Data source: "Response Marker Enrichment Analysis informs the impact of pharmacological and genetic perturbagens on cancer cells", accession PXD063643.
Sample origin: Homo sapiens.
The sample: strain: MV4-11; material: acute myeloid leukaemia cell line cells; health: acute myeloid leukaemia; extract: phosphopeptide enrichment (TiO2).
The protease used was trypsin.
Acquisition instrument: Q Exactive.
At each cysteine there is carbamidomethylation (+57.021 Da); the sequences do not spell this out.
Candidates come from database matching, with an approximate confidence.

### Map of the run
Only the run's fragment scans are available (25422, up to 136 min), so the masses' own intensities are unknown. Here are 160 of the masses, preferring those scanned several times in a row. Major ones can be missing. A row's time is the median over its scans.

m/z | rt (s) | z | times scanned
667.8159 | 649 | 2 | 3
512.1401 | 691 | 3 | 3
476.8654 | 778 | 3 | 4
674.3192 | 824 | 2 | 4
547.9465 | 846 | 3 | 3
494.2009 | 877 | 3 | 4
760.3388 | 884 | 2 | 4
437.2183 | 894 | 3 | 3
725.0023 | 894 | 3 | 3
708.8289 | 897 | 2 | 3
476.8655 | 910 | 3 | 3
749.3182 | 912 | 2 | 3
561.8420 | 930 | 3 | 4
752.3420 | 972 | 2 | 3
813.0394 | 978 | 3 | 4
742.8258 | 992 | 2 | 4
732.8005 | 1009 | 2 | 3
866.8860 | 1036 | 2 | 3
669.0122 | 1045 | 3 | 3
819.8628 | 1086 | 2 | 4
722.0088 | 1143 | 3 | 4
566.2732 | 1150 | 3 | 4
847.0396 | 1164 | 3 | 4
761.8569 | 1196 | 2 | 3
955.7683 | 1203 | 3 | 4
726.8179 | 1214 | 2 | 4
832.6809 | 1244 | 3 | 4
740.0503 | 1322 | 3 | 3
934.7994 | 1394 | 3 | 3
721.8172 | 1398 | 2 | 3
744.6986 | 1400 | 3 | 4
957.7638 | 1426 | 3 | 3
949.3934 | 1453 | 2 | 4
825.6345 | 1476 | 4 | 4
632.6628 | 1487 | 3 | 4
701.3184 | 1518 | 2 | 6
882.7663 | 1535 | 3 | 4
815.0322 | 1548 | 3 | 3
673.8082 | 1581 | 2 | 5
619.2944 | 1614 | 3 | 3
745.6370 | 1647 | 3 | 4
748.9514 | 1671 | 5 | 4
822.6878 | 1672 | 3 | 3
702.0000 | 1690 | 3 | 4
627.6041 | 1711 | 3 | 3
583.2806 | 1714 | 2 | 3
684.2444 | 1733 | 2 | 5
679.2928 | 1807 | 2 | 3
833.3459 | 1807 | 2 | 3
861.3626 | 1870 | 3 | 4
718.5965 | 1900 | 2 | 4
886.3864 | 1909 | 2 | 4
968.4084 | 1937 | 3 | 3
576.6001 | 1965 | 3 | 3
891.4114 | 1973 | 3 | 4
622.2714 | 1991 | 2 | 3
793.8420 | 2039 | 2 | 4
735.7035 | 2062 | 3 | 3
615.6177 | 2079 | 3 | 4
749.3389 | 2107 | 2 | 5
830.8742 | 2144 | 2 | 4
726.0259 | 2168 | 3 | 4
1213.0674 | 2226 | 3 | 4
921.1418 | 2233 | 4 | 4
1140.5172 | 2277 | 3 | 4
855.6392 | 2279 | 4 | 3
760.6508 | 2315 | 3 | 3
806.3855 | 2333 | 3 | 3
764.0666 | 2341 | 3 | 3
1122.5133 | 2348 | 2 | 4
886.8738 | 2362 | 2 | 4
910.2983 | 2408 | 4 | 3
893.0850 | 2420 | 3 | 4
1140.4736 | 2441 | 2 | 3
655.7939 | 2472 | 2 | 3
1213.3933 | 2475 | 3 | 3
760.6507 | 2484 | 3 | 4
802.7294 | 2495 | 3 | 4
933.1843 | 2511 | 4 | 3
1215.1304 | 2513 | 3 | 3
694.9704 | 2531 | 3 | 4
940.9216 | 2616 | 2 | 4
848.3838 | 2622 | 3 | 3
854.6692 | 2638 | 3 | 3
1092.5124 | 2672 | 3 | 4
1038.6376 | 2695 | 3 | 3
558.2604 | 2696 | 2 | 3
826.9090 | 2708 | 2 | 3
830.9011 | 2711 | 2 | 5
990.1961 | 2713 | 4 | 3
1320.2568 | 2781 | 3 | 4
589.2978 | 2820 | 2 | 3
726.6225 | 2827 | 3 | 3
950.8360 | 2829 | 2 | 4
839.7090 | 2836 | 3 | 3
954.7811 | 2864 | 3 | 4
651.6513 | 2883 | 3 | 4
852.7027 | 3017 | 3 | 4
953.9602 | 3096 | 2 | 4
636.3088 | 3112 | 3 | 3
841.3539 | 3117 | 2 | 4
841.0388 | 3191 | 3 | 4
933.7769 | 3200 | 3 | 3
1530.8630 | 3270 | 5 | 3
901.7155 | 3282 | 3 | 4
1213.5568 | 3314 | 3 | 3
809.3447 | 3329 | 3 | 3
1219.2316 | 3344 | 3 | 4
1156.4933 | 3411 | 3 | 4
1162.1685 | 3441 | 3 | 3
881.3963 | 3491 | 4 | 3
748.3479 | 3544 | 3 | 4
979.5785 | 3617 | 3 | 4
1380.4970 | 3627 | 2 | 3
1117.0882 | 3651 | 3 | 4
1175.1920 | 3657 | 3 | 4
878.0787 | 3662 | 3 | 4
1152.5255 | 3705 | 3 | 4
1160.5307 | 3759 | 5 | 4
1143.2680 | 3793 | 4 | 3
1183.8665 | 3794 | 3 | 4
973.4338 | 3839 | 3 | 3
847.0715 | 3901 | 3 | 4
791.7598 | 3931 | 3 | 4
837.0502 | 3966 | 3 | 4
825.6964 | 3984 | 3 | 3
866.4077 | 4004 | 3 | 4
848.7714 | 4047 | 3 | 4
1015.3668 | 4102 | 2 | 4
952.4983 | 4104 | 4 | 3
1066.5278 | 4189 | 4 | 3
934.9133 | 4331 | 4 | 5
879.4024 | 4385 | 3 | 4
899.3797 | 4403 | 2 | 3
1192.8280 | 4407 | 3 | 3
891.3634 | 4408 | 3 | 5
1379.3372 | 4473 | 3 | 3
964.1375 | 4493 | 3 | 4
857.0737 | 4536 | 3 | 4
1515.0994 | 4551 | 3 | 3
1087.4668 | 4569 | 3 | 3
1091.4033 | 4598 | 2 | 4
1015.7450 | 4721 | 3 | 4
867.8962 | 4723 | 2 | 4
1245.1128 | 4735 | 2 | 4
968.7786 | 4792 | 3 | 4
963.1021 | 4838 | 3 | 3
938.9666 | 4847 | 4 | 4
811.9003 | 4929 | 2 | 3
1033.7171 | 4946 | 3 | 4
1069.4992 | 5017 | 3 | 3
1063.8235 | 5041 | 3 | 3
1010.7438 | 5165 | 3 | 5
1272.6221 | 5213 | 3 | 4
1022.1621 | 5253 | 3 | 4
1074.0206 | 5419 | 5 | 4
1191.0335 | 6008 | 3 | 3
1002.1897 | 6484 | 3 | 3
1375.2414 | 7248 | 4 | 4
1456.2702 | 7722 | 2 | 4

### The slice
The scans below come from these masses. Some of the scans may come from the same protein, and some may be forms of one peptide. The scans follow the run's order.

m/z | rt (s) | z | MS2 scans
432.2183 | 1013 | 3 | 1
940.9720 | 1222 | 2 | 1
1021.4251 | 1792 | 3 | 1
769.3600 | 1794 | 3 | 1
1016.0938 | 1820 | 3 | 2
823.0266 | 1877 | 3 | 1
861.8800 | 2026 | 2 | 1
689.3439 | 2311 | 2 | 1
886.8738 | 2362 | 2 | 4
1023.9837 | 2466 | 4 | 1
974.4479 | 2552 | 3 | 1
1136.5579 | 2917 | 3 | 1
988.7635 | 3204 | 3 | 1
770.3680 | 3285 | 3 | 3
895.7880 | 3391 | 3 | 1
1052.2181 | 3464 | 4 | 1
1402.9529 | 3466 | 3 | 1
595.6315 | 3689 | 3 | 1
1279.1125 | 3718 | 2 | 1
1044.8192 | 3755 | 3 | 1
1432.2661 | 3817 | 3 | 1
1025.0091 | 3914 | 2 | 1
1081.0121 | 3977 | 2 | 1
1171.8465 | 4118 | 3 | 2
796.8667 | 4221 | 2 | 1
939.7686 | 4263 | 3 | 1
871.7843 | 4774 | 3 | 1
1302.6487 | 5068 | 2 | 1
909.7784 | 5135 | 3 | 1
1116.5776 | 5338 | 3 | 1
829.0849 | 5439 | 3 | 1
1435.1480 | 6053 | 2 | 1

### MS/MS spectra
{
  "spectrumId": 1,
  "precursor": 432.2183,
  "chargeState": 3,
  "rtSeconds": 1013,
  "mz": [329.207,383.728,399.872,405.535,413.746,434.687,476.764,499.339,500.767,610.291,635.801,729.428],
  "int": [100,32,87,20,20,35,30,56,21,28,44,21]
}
Matches:
1. T(+79.97)LSSPTEPVKR (50%)
2. TLSS(+79.97)PTEPVKR (25%)
3. TLS(+79.97)SPTEPVKR (10%)
Localization is not certain.
Protein: Proteasome subunit beta type-10 (PSMB10, P40306)
Assignments under the best match:
  413.746 y7^2
  499.339 y4
  500.767 y9^2
  729.428 y6

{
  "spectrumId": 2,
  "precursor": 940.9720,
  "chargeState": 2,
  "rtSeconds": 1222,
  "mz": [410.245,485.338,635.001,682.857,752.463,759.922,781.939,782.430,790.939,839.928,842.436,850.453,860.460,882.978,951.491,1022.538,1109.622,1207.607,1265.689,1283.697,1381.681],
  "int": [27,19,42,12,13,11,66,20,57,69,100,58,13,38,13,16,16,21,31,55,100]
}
Matches:
1. TTPTVSSGQATPTS(+79.97)PIKK (85%)
2. TTPTVSSGQATPT(+79.97)SPIKK (5%)
Localization is not certain.
Protein: Protein phosphatase 1 regulatory subunit 12A (PPP1R12A, O14974)
Assignments under the best match:
  485.338 y4
  752.463 y7-98
  790.939 y16-98^2
  839.928 y16^2
  850.453 y7
  951.491 y8
  1022.538 y9
  1109.622 y11-98
  1207.607 y11
  1283.697 y13-98
  1381.681 y13

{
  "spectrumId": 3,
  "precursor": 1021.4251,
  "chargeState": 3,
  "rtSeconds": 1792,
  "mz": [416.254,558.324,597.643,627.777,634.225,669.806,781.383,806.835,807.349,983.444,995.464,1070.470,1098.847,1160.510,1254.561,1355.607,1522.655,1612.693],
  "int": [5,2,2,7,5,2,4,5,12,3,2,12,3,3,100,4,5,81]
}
Matches:
1. M(+15.99)KSSSS(+79.97)VTTSETQPCTPSSSDYSDLQR (15%)
2. M(+15.99)KS(+79.97)SSSVTTSETQPCTPSSSDYSDLQR (15%)
3. M(+15.99)KSS(+79.97)SSVTTSETQPCTPSSSDYSDLQR (15%)
4. M(+15.99)KSSS(+79.97)SVTTSETQPCTPSSSDYSDLQR (15%)
5. another sequence or form (40%)
Localization is not certain.
Protein: Vasodilator-stimulated phosphoprotein (VASP, P50552), if the peptide is right
Assignments under the best match:
  627.777 y11^2
  781.383 y6
  983.444 y8
  1070.470 y9
  1254.561 y11
  1355.607 y12
  1612.693 y14

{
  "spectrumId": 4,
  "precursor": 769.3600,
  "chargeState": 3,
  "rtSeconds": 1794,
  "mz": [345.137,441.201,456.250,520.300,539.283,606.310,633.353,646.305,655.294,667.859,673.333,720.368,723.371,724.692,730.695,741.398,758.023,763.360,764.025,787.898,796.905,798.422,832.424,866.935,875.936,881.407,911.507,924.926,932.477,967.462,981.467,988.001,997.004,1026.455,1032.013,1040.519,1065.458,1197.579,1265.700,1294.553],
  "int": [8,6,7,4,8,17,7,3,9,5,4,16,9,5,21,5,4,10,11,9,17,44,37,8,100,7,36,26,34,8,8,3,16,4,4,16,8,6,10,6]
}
Matches:
1. QSELSAEES(+79.97)PEKLGTSQLHR (99%)
Protein: Coiled-coil domain-containing protein 93 (CCDC93, Q567U6)
Assignments:
  345.137 b3
  441.201 b4-17
  456.250 y8^2
  520.300 y9^2
  633.353 y11^2
  667.859 y12-98^2
  741.398 y6
  763.360 parent-18^3
  796.905 y14-98^2
  798.422 y7
  832.424 y15-98^2
  875.936 y16-98^2
  881.407 y15^2
  911.507 y8
  924.926 y16^2
  932.477 y17-98^2
  981.467 y17^2
  997.004 y18-98^2
  1040.519 y19-98^2
  1265.700 y11

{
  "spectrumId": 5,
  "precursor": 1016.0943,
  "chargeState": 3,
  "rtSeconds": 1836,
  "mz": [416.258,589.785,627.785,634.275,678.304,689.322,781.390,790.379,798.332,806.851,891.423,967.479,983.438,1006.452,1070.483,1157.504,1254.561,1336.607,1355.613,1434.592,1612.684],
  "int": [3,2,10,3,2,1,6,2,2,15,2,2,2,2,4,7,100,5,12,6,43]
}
Matches:
1. MKS(+79.97)SSSVTTSETQPCTPSSSDYSDLQR (15%)
2. MKSS(+79.97)SSVTTSETQPCTPSSSDYSDLQR (15%)
3. MKSSS(+79.97)SVTTSETQPCTPSSSDYSDLQR (15%)
4. MKSSSS(+79.97)VTTSETQPCTPSSSDYSDLQR (15%)
5. another sequence or form (40%)
Localization is not certain.
Protein: Vasodilator-stimulated phosphoprotein (VASP, P50552), if the peptide is right
Assignments under the best match:
  416.258 y3
  627.785 y11^2
  678.304 y12^2
  689.322 b7-98
  781.390 y6
  790.379 b8-98
  798.332 y14-17^2
  806.851 y14^2
  891.423 b9-98
  983.438 y8
  1070.483 y9
  1157.504 y10
  1254.561 y11
  1336.607 b13-98
  1355.613 y12
  1434.592 b13
  1612.684 y14

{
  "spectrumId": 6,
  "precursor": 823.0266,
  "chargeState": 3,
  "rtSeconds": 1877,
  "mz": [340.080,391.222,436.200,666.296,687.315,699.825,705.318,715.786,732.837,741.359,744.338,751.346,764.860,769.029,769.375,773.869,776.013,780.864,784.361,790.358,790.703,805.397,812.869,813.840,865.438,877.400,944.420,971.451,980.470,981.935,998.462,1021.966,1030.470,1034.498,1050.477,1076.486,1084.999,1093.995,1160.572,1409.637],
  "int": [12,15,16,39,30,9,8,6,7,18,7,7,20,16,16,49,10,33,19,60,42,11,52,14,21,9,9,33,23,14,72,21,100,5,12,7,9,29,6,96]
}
Matches:
1. S(+79.97)ISGTSTSEKPNSMDTANTSPFK (80%)
2. SIS(+79.97)GTSTSEKPNSMDTANTSPFK (5%)
Localization is not certain.
Protein: Ras GTPase-activating protein nGAP (RASAL2, Q9UJF2)
Assignments under the best match:
  705.318 y13^2
  769.375 y14^2
  790.358 parent-98^3
  865.438 y8
  877.400 y16^2
  971.451 y18^2
  980.470 y9
  1021.966 y19^2
  1050.477 y20^2
  1084.999 y21-18^2
  1093.995 y21^2
  1409.637 y13

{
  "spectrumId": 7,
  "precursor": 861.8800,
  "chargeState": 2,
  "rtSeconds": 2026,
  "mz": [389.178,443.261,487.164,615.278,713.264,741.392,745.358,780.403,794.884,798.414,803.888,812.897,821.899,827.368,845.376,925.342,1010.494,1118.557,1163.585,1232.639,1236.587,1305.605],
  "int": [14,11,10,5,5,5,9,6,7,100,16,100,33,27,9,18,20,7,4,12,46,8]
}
Matches:
1. YRS(+79.97)PEPDPYLSYR (90%)
Protein: Dual specificity protein kinase CLK3 (CLK3, P49761)
Assignments:
  487.164 b3
  713.264 b5
  780.403 y6-18
  798.414 y6
  812.897 parent-98^2
  827.368 b7-98
  925.342 b7
  1010.494 y8
  1236.587 y10
  1305.605 y11-98

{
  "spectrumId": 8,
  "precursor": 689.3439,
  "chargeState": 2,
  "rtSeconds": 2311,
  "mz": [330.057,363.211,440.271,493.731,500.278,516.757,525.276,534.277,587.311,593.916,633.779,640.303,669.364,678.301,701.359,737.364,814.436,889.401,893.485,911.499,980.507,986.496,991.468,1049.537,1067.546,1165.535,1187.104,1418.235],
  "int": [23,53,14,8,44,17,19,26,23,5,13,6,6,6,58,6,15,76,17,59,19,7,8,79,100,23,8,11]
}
Matches:
1. IVSS(+79.97)PLNSPLDR (95%)
Protein: Nuclear pore complex protein Nup153 (NUP153, P49790)
Assignments:
  500.278 y4
  534.277 y10-98^2
  587.311 y5
  701.359 y6
  814.436 y7
  893.485 y8-18
  911.499 y8
  980.507 y9-98
  1067.546 y10-98
  1165.535 y10

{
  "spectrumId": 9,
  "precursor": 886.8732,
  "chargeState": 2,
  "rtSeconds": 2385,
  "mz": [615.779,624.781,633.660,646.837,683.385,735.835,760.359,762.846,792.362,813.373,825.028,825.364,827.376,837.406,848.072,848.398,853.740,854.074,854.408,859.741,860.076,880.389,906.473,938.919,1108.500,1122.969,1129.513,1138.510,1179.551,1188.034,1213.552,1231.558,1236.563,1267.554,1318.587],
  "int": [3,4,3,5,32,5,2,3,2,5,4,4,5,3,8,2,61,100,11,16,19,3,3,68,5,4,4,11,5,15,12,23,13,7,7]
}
Matches:
1. VS(+79.97)STSPSTGEHELSAGF (15%)
2. VSSTS(+79.97)PSTGEHELSAGF (15%)
3. VSST(+79.97)SPSTGEHELSAGF (15%)
4. VSS(+79.97)TSPSTGEHELSAGF (15%)
5. another sequence or form (40%)
Localization is not certain.
Protein: C-C chemokine receptor type 1 (CCR1, P32246), if the peptide is right
Assignments under the best match:
  760.359 y7
  1213.552 y12-18
  1231.558 y12
  1318.587 y13

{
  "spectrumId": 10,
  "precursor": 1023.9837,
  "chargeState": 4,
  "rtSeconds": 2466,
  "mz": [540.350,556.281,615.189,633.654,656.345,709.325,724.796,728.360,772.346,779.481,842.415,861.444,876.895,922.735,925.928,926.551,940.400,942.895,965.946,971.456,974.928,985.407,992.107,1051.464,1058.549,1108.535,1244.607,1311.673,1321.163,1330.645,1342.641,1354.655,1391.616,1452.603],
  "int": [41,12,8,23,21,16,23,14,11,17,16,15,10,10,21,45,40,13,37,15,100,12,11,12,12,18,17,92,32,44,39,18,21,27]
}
Matches:
1. KLNLAPAATTSNEPSGNNPPTHLSLDPTNAENTASQS(+79.97)PR (45%)
2. KLNLAPAATTSNEPSGNNPPTHLSLDPTNAENTAS(+79.97)QSPR (15%)
3. another sequence or form (40%)
Localization is not certain.
Protein: Death domain-associated protein 6 (DAXX, Q9UER7), if the peptide is right
Assignments under the best match:
  540.350 b5
  556.281 y5-98
  656.345 b13^2
  728.360 y7-98
  779.481 b8
  842.415 y8-98
  940.400 y8
  971.456 y9-98
  1051.464 y19-17^2
  1311.673 b13
  1321.163 b26^2
  1342.641 y26-98^2
  1391.616 y26^2
  1452.603 y13

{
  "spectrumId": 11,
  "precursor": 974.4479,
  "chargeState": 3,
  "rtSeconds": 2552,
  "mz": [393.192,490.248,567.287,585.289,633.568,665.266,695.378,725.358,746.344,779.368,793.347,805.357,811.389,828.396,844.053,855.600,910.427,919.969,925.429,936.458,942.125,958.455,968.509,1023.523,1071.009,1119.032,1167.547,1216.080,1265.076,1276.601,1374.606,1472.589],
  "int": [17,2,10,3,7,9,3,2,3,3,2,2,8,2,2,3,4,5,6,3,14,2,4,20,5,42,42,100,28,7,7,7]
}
Matches:
1. TPGHPPPPEIPSELGACDFEKPES(+79.97)PR (90%)
Protein: Golgi-specific brefeldin A-resistance guanine nucleotide exchange factor 1 (GBF1, Q92538)
Assignments:
  393.192 b4
  490.248 b5
  567.287 y5-98
  665.266 y5
  695.378 y6-98
  725.358 b14^2
  793.347 y6
  910.427 b9
  1023.523 b10
  1119.032 y20-98^2
  1167.547 y21-98^2
  1216.080 y22-98^2
  1265.076 y22^2
  1276.601 b24-98^2
  1374.606 y12-98
  1472.589 y12

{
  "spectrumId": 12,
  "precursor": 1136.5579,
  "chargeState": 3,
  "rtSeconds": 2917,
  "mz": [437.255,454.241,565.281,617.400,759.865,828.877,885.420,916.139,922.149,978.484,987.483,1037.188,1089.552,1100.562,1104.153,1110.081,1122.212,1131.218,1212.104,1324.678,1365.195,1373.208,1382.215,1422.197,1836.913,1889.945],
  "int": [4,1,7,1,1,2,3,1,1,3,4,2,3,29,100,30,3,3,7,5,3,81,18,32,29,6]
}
Matches:
1. TPTHQPPKPGS(+79.97)PGRPACPLSNLLLQSYEER (60%)
2. another sequence or form (40%)
Protein: Coiled-coil domain-containing protein 97 (CCDC97, Q96F63), if the peptide is right
Assignments:
  759.865 b14^2
  1100.562 y19^2
  1212.104 y22-98^2
  1324.678 y24-98^2
  1373.208 y25-98^2
  1422.197 y25^2
  1889.945 y16

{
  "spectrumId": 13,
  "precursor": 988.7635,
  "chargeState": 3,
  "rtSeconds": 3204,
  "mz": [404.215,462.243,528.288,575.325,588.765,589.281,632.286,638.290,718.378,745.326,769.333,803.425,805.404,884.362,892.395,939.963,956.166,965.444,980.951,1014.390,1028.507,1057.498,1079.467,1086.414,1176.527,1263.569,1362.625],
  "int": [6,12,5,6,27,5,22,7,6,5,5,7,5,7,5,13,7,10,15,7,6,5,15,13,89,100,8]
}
Matches:
1. GIQYIDLSS(+79.97)DSEDVVSPNCSNTVQEK (30%)
2. GIQYIDLS(+79.97)SDSEDVVSPNCSNTVQEK (30%)
3. GIQYIDLSSDS(+79.97)EDVVSPNCSNTVQEK (30%)
Localization is not certain.
Protein: SWI/SNF-related matrix-associated actin-dependent regulator of chromatin subfamily A containing DEAD/H box 1 (SMARCAD1, Q9H4L7)
Assignments under the best match:
  404.215 y3
  462.243 b4
  575.325 b5
  588.765 y10^2
  632.286 y11^2
  718.378 y6
  803.425 b7
  805.404 y7
  965.444 y8
  1079.467 y9
  1176.527 y10
  1263.569 y11
  1362.625 y12

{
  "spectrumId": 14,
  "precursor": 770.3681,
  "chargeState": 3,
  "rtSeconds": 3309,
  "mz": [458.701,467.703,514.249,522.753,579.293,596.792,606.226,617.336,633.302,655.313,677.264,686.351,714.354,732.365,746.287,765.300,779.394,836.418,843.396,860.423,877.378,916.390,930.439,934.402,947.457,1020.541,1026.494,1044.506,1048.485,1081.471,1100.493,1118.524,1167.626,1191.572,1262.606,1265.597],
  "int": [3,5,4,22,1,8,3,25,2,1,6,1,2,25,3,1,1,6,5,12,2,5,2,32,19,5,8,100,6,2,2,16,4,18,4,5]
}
Matches:
1. S(+79.97)HSTIASLGLAFPSQN(+0.98)GSAAVGR (90%)
Protein: Lysosomal-trafficking regulator (LYST, Q99698)
Assignments:
  458.701 b9-18^2
  467.703 b9^2
  514.249 y11-17^2
  522.753 y11^2
  579.293 b6-98
  606.226 b5
  617.336 y7
  633.302 b12^2
  677.264 b6
  714.354 y8-18
  732.365 y8
  746.287 b7-18
  779.394 b8-98
  836.418 b9-98
  843.396 y9-17
  860.423 y9
  877.378 b8
  916.390 b9-18
  930.439 y10-17
  934.402 b9
  947.457 y10
  1020.541 b11-98
  1026.494 y11-18
  1044.506 y11
  1118.524 b11
  1167.626 b12-98
  1191.572 y12
  1262.606 y13
  1265.597 b12

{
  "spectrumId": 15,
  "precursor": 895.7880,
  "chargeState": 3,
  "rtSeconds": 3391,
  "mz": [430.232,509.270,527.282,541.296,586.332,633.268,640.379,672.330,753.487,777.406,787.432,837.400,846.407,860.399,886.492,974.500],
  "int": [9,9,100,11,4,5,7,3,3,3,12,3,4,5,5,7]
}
Matches:
1. VKGEILLEEEKS(+79.97)TDFVFIPPEGK isolated at M+1 (65%)
2. VKGEILLEEEKST(+79.97)DFVFIPPEGK isolated at M+1 (25%)
Localization is not certain.
Protein: Telomere-associated protein RIF1 (RIF1, Q5UIP0)
Assignments under the best match:
  430.232 y4
  509.270 y5-18
  527.282 y5
  640.379 y6
  753.487 b7
  777.406 b14-98^2
  787.432 y7
  837.400 y14^2
  886.492 y8

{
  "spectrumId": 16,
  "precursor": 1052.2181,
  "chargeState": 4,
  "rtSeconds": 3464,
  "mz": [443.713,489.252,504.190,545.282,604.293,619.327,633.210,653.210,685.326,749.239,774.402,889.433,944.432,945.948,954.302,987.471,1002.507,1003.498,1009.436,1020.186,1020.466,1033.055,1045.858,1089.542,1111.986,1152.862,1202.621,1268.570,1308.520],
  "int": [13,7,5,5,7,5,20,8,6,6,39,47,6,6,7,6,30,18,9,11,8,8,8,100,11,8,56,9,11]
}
Matches:
1. NSIQNQESYEDGPCTITSNKNS(+79.97)DNNLLSLDGLDNEVK (15%)
2. NSIQNQESYEDGPCTITS(+79.97)NKNSDNNLLSLDGLDNEVK (15%)
3. NSIQNQES(+79.97)YEDGPCTITSNKNSDNNLLSLDGLDNEVK (10%)
4. NSIQNQESYEDGPCTIT(+79.97)SNKNSDNNLLSLDGLDNEVK (10%)
5. another sequence or form (50%)
Localization is not certain.
Protein: Trafficking protein particle complex subunit 8 (TRAPPC8, Q9Y2L5), if the peptide is right
Assignments under the best match:
  545.282 y10^2
  604.293 y5
  685.326 b6
  774.402 y7
  889.433 y8
  1002.507 y9
  1089.542 y10
  1202.621 y11
  1308.520 b11

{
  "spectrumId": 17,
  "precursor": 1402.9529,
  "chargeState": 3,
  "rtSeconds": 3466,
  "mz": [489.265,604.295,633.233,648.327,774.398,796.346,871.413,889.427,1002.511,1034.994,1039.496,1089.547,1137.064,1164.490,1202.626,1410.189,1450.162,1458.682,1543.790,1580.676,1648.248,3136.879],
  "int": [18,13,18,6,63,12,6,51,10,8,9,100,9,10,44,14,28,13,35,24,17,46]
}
Matches:
1. NS(+79.97)IQNQESYEDGPCTITSNKNSDNNLLSLDGLDNEVK isolated at M+1 (15%)
2. NS(+79.97)IQNQESYEDGPCTITSNKN(+0.98)SDNNLLSLDGLDNEVK (10%)
3. NS(+79.97)IQNQESYEDGPCTITSN(+0.98)KNSDNNLLSLDGLDNEVK (10%)
4. NSIQNQESYEDGPCTITS(+79.97)NKNSDNNLLSLDGLDNEVK isolated at M+1 (10%)
5. another sequence or form (55%)
Protein: Trafficking protein particle complex subunit 8 (TRAPPC8, Q9Y2L5), if the peptide is right
Assignments under the best match:
  489.265 y4
  604.295 y5
  774.398 y7
  871.413 y8-18
  889.427 y8
  1002.511 y9
  1089.547 y10
  1202.626 y11
  1458.682 y27-17^2
  1543.790 y14
  1648.248 y30-17^2

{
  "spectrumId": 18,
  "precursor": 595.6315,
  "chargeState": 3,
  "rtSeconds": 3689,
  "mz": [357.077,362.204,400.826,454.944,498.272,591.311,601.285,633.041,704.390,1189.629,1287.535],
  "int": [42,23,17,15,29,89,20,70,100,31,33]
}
Matches:
1. S(+79.97)LPAFPTSSLLTQSQK (75%)
2. SLPAFPTS(+79.97)SLLTQSQK (5%)
3. SLPAFPTSS(+79.97)LLTQSQK (5%)
4. another sequence or form (15%)
Localization is not certain.
Protein: Lysosomal-trafficking regulator (LYST, Q99698)
Assignments under the best match:
  362.204 y3
  498.272 b5-98
  591.311 y5
  704.390 y6
  1189.629 y11

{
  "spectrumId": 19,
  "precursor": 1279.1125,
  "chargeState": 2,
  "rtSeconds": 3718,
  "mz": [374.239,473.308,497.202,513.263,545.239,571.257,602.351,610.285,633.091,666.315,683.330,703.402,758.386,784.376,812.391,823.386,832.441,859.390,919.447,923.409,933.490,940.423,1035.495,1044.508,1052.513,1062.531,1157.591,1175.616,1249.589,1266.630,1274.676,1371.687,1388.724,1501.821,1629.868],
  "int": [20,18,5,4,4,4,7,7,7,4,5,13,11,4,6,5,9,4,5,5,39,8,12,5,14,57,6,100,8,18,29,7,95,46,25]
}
Matches:
1. LTQTS(+79.97)STEQLNVLETETEVLNK (30%)
2. LTQTSS(+79.97)TEQLNVLETETEVLNK (20%)
3. LTQT(+79.97)SSTEQLNVLETETEVLNK (15%)
4. LT(+79.97)QTSSTEQLNVLETETEVLNK (15%)
Localization is not certain.
Protein: WD repeat-containing protein 44 (WDR44, Q5JSH3)
Assignments under the best match:
  374.239 y3
  473.308 y4
  513.263 b5-98
  602.351 y5
  703.402 y6
  832.441 y7
  933.490 y8
  1062.531 y9
  1175.616 y10
  1274.676 y11
  1388.724 y12
  1501.821 y13
  1629.868 y14

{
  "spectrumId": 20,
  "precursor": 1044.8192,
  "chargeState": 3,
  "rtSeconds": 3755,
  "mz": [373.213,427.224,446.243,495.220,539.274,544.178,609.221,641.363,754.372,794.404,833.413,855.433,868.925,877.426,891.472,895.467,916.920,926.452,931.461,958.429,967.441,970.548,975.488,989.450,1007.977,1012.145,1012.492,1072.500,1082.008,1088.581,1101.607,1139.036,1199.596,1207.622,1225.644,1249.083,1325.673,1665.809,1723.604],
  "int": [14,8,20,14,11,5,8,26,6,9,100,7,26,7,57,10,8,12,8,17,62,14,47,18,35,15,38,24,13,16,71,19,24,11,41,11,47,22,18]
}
Matches:
1. TPLDLFAHFGPEPGDHSDPLPPSAPS(+79.97)PTR (70%)
2. TPLDLFAHFGPEPGDHSDPLPPS(+79.97)APSPTR (15%)
3. another sequence or form (15%)
Localization is not certain.
Protein: Zinc finger protein 687 (ZNF687, Q8N1G0)
Assignments under the best match:
  373.213 y3
  427.224 b4
  446.243 y9-98^2
  495.220 y9^2
  794.404 y8-98
  855.433 y17-98^2
  891.472 y9-98
  895.467 b8
  958.429 b18-18^2
  967.441 b18^2
  989.450 y9
  1012.145 parent-98^3
  1072.500 b20^2
  1101.607 y11-98
  1139.036 y22-98^2
  1199.596 y11
  1325.673 b12

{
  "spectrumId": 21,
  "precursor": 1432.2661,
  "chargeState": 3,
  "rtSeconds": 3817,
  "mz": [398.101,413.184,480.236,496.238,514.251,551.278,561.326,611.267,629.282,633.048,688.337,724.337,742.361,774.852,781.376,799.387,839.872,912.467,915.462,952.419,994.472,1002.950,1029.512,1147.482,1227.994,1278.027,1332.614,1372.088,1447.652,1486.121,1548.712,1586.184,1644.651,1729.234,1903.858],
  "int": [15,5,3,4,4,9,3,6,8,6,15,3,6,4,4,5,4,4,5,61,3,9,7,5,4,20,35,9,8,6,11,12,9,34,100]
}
Matches:
1. S(+79.97)TELTDLGLDSLDNSVTCECTPEETDSSENNLHADFAK (40%)
2. ST(+79.97)ELTDLGLDSLDNSVTCECTPEETDSSENNLHADFAK (25%)
3. STELT(+79.97)DLGLDSLDNSVTCECTPEETDSSENNLHADFAK (15%)
4. another sequence or form (20%)
Localization is not certain.
Protein: Dedicator of cytokinesis protein 10 (DOCK10, Q96BY6)
Assignments under the best match:
  398.101 b3
  480.236 y4
  514.251 b5-98
  551.278 y5
  629.282 b6-98
  688.337 y6
  724.337 y13^2
  742.361 b7-98
  774.852 y14^2
  799.387 b8-98
  912.467 b9-98
  915.462 y8
  952.419 y17^2
  1002.950 y18^2
  1029.512 y9
  1147.482 y20^2
  1278.027 y22^2
  1332.614 y12
  1447.652 y13
  1548.712 y14
  1903.858 y17

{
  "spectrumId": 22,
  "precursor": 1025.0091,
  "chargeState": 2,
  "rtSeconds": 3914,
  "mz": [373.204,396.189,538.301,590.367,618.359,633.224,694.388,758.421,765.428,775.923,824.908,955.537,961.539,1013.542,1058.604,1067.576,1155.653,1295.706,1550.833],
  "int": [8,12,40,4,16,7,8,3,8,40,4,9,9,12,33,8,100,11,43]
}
Matches:
1. ATDIPASAS(+79.97)PPPVAGVPFFK (80%)
2. ATDIPAS(+79.97)ASPPPVAGVPFFK (5%)
Localization is not certain.
Protein: Zinc finger protein 687 (ZNF687, Q8N1G0)
Assignments under the best match:
  538.301 y4
  694.388 y6
  765.428 y7
  775.923 y16-98^2
  824.908 y16^2
  961.539 y9
  1058.604 y10
  1155.653 y11
  1295.706 y13-98
  1550.833 y16-98

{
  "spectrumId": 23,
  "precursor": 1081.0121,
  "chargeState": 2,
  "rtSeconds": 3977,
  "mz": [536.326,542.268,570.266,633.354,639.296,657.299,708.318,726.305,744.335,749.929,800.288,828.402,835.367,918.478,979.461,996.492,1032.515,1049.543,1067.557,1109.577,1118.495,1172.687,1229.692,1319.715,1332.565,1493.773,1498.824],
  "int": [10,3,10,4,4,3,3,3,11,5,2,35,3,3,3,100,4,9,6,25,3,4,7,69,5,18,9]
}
Matches:
1. GLS(+79.97)SGWSSPLLPAPVCNPNK (45%)
2. GLSS(+79.97)GWSSPLLPAPVCNPNK (45%)
Localization is not certain.
Protein: PAS domain-containing serine/threonine-protein kinase (PASK, Q96RG2)
Assignments under the best match:
  570.266 b6-98
  639.296 internal PAPVCN
  657.299 b7-98
  744.335 b8-98
  828.402 y7
  979.461 y9-17
  996.492 y9
  1067.557 b11-98
  1109.577 y10
  1319.715 y12
  1493.773 y14

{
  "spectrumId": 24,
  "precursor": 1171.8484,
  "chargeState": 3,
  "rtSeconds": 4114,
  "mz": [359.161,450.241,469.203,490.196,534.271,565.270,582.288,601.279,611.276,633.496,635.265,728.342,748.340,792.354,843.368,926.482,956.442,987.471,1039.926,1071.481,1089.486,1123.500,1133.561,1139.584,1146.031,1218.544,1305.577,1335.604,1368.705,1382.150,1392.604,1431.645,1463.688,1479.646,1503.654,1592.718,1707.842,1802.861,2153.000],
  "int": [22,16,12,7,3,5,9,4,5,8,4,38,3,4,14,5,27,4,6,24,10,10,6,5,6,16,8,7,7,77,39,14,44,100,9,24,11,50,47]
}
Matches:
1. SAAEMYGSVTEHPS(+79.97)PSPLLSSSFDLDYDFQR (50%)
2. SAAEMYGSVTEHPSPS(+79.97)PLLSSSFDLDYDFQR (45%)
Localization is not certain.
Protein: Heterogeneous nuclear ribonucleoproteins C1/C2 (HNRNPC, P07910)
Assignments under the best match:
  359.161 b4
  450.241 y3
  490.196 b5
  565.270 y4
  728.342 y5
  843.368 y6
  956.442 y7
  1071.481 y8
  1218.544 y9
  1305.577 y10
  1382.150 y25-98^2
  1392.604 y11
  1463.688 y26-98^2
  1479.646 y12
  1503.654 y26-18^2
  1592.718 y13
  1802.861 y15
  2153.000 y19-98

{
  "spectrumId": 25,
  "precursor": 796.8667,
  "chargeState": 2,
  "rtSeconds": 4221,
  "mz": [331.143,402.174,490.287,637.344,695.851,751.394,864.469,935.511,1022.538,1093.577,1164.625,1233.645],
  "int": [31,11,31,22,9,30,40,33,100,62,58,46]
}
Matches:
1. NFS(+79.97)AASALNFPFAR (99%)
Protein: Microtubule-associated serine/threonine-protein kinase 3 (MAST3, O60307)
Assignments:
  331.143 b3-98
  402.174 b4-98
  637.344 y5
  751.394 y6
  864.469 y7
  935.511 y8
  1022.538 y9
  1093.577 y10
  1164.625 y11
  1233.645 y12-98

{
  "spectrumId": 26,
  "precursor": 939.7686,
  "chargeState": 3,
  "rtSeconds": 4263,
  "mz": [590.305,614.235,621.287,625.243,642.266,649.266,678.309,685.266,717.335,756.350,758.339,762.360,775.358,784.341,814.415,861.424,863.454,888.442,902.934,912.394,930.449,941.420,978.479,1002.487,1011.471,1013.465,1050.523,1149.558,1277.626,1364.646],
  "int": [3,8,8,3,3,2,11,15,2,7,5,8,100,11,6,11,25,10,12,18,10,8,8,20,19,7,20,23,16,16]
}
Matches:
1. YHFSNLVS(+79.97)PTNLSQFNLPGPSMMR (90%)
2. YHFSNLVSPT(+79.97)NLSQFNLPGPSMMR (5%)
Localization is not certain.
Protein: Neuron navigator 3 (NAV3, Q8IVL0)
Assignments under the best match:
  621.287 y5
  649.266 b5
  678.309 y6
  758.339 y7-17
  762.360 b6
  775.358 y7
  861.424 b7
  888.442 y8
  930.449 b8-98
  1002.487 y9
  1013.465 b17-17^2
  1149.558 y10
  1277.626 y11
  1364.646 y12

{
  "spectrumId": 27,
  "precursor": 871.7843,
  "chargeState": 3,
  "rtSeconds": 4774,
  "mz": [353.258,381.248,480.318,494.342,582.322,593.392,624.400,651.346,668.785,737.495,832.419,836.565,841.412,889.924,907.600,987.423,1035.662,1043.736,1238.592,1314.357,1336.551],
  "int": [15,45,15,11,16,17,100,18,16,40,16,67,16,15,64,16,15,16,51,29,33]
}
Matches:
1. KEGPVAS(+79.97)PPFMDLEQAVLPAVIPK (90%)
Protein: Serine/threonine-protein kinase WNK1 (WNK1, Q9H4A3)
Assignments:
  381.248 internal AVLP
  582.322 b6
  624.400 y6
  651.346 b7-98
  668.785 b12^2
  737.495 y7
  836.565 y8
  907.600 y9
  1035.662 y10
  1238.592 b12-98
  1336.551 b12

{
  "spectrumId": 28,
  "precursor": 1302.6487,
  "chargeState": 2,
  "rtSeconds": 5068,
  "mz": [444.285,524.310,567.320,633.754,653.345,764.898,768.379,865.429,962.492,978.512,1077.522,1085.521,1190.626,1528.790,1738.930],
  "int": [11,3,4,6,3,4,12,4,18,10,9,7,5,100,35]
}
Matches:
1. IIS(+79.97)VEEDPLPQLLDGGFEQPLSK (90%)
Protein: EF-hand calcium-binding domain-containing protein 4B (CRACR2A, Q9BSW2)
Assignments:
  444.285 y4
  524.310 b5-98
  653.345 b6-98
  764.898 y14^2
  768.379 b7-98
  865.429 b8-98
  962.492 y9
  978.512 b9-98
  1077.522 y10
  1190.626 y11
  1528.790 y14
  1738.930 y16

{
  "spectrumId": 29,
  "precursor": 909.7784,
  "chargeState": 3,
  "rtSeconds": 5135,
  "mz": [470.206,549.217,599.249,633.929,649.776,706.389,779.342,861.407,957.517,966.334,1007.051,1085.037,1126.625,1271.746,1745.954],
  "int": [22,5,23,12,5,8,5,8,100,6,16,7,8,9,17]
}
Matches:
1. (+42.01)-TS(+79.97)FQEVPLQTSNFAHVIFQNVAK (40%)
2. (+42.01)-T(+79.97)SFQEVPLQTSNFAHVIFQNVAK (20%)
3. another sequence or form (40%)
Localization is not certain.
Protein: Tax1-binding protein 1 (TAX1BP1, Q86VP1), if the peptide is right
Assignments under the best match:
  706.389 y6
  957.517 y17^2
  1007.051 y18^2
  1126.625 y10

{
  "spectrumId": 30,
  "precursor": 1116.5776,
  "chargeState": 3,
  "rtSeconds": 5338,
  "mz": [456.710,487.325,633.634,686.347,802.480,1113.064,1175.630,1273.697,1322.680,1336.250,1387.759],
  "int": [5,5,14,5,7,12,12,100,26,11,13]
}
Matches:
1. YTPQTLPVGELDAVS(+79.97)PIVNETLQLSDALKR (40%)
2. YTPQTLPVGELDAVSPIVNET(+79.97)LQLSDALKR (15%)
3. another sequence or form (45%)
Localization is not certain.
Protein: Histone-lysine N-methyltransferase SETD1B (SETD1B, Q9UPS6), if the peptide is right
Assignments under the best match:
  686.347 b6-18
  802.480 y7
  1175.630 y22-98^2
  1273.697 y11
  1322.680 y24^2
  1387.759 y12

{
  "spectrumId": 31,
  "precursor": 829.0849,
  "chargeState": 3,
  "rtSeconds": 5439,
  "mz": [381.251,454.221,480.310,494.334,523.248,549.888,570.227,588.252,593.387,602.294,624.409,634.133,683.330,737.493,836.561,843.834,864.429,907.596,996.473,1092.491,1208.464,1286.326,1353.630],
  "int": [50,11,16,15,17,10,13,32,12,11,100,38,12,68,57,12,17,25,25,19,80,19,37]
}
Against scan 27, this peptide measures about 128.10 Da lighter. Recurring here: that scan's y6, y7, y8 and y9. Moved by the same mass: scan 27's b12 to 1208.464 (b11 here).
Matches:
1. EGPVAS(+79.97)PPFMDLEQAVLPAVIPK (90%)
Protein: Serine/threonine-protein kinase WNK1 (WNK1, Q9H4A3)
Assignments:
  381.251 internal AVLP
  523.248 b6-98
  588.252 internal PPFMD
  624.409 y6
  737.493 y7
  836.561 y8
  864.429 b9-98
  907.596 y9
  1208.464 b11

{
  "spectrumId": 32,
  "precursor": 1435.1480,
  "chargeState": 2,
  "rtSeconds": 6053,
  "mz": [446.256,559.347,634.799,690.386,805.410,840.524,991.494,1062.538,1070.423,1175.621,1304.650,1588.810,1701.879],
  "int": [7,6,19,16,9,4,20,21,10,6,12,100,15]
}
Matches:
1. S(+79.97)LQENEEEEIGNLELAWDMLDLAK (90%)
Protein: Nuclear autoantigenic sperm protein (NASP, P49321)
Assignments:
  446.256 y4
  559.347 y5
  690.386 y6
  805.410 y7
  991.494 y8
  1062.538 y9
  1070.423 b9-98
  1175.621 y10
  1304.650 y11
  1588.810 y14
  1701.879 y15

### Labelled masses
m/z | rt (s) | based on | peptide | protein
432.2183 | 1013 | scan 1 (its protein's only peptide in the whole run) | T(+79.97)LSSPTEPVKR (site uncertain) | PSMB10 (rests on one peptide)
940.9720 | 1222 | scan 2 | TTPTVSSGQATPTS(+79.97)PIKK (site uncertain) | PPP1R12A
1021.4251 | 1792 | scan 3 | M(+15.99)KSSSS(+79.97)VTTSETQPCTPSSSDYSDLQR (only a guess) | VASP, if the peptide is right
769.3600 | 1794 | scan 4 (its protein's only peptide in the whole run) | QSELSAEES(+79.97)PEKLGTSQLHR | CCDC93 (rests on one peptide)
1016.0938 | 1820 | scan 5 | MKS(+79.97)SSSVTTSETQPCTPSSSDYSDLQR (only a guess) | VASP, if the peptide is right
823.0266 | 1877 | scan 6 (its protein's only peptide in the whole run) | S(+79.97)ISGTSTSEKPNSMDTANTSPFK (site uncertain) | RASAL2 (rests on one peptide)
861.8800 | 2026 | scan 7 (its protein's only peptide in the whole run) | YRS(+79.97)PEPDPYLSYR | CLK3 (rests on one peptide)
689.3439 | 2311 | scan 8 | IVSS(+79.97)PLNSPLDR | NUP153
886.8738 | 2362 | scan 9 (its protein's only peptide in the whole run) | VS(+79.97)STSPSTGEHELSAGF (only a guess) | CCR1, if the peptide is right (rests on one peptide)
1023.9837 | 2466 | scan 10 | KLNLAPAATTSNEPSGNNPPTHLSLDPTNAENTASQS(+79.97)PR (only a guess) | DAXX, if the peptide is right
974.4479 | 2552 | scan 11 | TPGHPPPPEIPSELGACDFEKPES(+79.97)PR | GBF1
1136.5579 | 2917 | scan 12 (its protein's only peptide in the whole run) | TPTHQPPKPGS(+79.97)PGRPACPLSNLLLQSYEER (uncertain) | CCDC97, if the peptide is right (rests on one peptide)
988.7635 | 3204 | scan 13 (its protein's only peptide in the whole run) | GIQYIDLSS(+79.97)DSEDVVSPNCSNTVQEK (site uncertain) | SMARCAD1 (rests on one peptide)
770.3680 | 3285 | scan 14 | S(+79.97)HSTIASLGLAFPSQN(+0.98)GSAAVGR | LYST
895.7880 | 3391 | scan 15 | VKGEILLEEEKS(+79.97)TDFVFIPPEGK isolated at M+1 (site uncertain) | RIF1
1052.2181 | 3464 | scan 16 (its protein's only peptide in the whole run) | NSIQNQESYEDGPCTITSNKNS(+79.97)DNNLLSLDGLDNEVK (only a guess) | TRAPPC8, if the peptide is right (rests on one peptide)
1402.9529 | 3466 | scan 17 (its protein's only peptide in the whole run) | NS(+79.97)IQNQESYEDGPCTITSNKNSDNNLLSLDGLDNEVK isolated at M+1 (only a guess) | TRAPPC8, if the peptide is right (rests on one peptide)
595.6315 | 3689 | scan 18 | S(+79.97)LPAFPTSSLLTQSQK (site uncertain) | LYST
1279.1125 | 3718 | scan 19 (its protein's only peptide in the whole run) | LTQTS(+79.97)STEQLNVLETETEVLNK (site uncertain) | WDR44 (rests on one peptide)
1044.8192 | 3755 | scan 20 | TPLDLFAHFGPEPGDHSDPLPPSAPS(+79.97)PTR (site uncertain) | ZNF687
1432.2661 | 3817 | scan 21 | S(+79.97)TELTDLGLDSLDNSVTCECTPEETDSSENNLHADFAK (site uncertain) | DOCK10
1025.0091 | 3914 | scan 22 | ATDIPASAS(+79.97)PPPVAGVPFFK (site uncertain) | ZNF687
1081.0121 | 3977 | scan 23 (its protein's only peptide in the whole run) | GLS(+79.97)SGWSSPLLPAPVCNPNK (site uncertain) | PASK (rests on one peptide)
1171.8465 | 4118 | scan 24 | SAAEMYGSVTEHPS(+79.97)PSPLLSSSFDLDYDFQR (site uncertain) | HNRNPC
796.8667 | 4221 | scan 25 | NFS(+79.97)AASALNFPFAR | MAST3
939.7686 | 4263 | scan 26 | YHFSNLVS(+79.97)PTNLSQFNLPGPSMMR (site uncertain) | NAV3
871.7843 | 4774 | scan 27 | KEGPVAS(+79.97)PPFMDLEQAVLPAVIPK | WNK1
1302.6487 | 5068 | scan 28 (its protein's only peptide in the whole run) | IIS(+79.97)VEEDPLPQLLDGGFEQPLSK | CRACR2A (rests on one peptide)
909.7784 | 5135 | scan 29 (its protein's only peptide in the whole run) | (+42.01)-TS(+79.97)FQEVPLQTSNFAHVIFQNVAK (only a guess) | TAX1BP1, if the peptide is right (rests on one peptide)
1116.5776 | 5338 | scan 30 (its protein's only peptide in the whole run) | YTPQTLPVGELDAVS(+79.97)PIVNETLQLSDALKR (only a guess) | SETD1B, if the peptide is right (rests on one peptide)
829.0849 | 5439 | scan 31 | EGPVAS(+79.97)PPFMDLEQAVLPAVIPK | WNK1
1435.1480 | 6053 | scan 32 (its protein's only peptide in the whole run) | S(+79.97)LQENEEEEIGNLELAWDMLDLAK | NASP (rests on one peptide)

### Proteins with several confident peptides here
- Scans 14 and 18: 2 peptides of Lysosomal-trafficking regulator (LYST, Q99698). These scans cover residues 2105-2120 and 2239-2261 of its 3801 residues.
- Scans 20 and 22: 2 peptides of Zinc finger protein 687 (ZNF687, Q8N1G0). These scans cover residues 158-186 and 245-264 of its 1237 residues.
- Scans 27 and 31: 2 peptides of Serine/threonine-protein kinase WNK1 (WNK1, Q9H4A3). These scans cover residues 1972-1995 of its 2382 residues.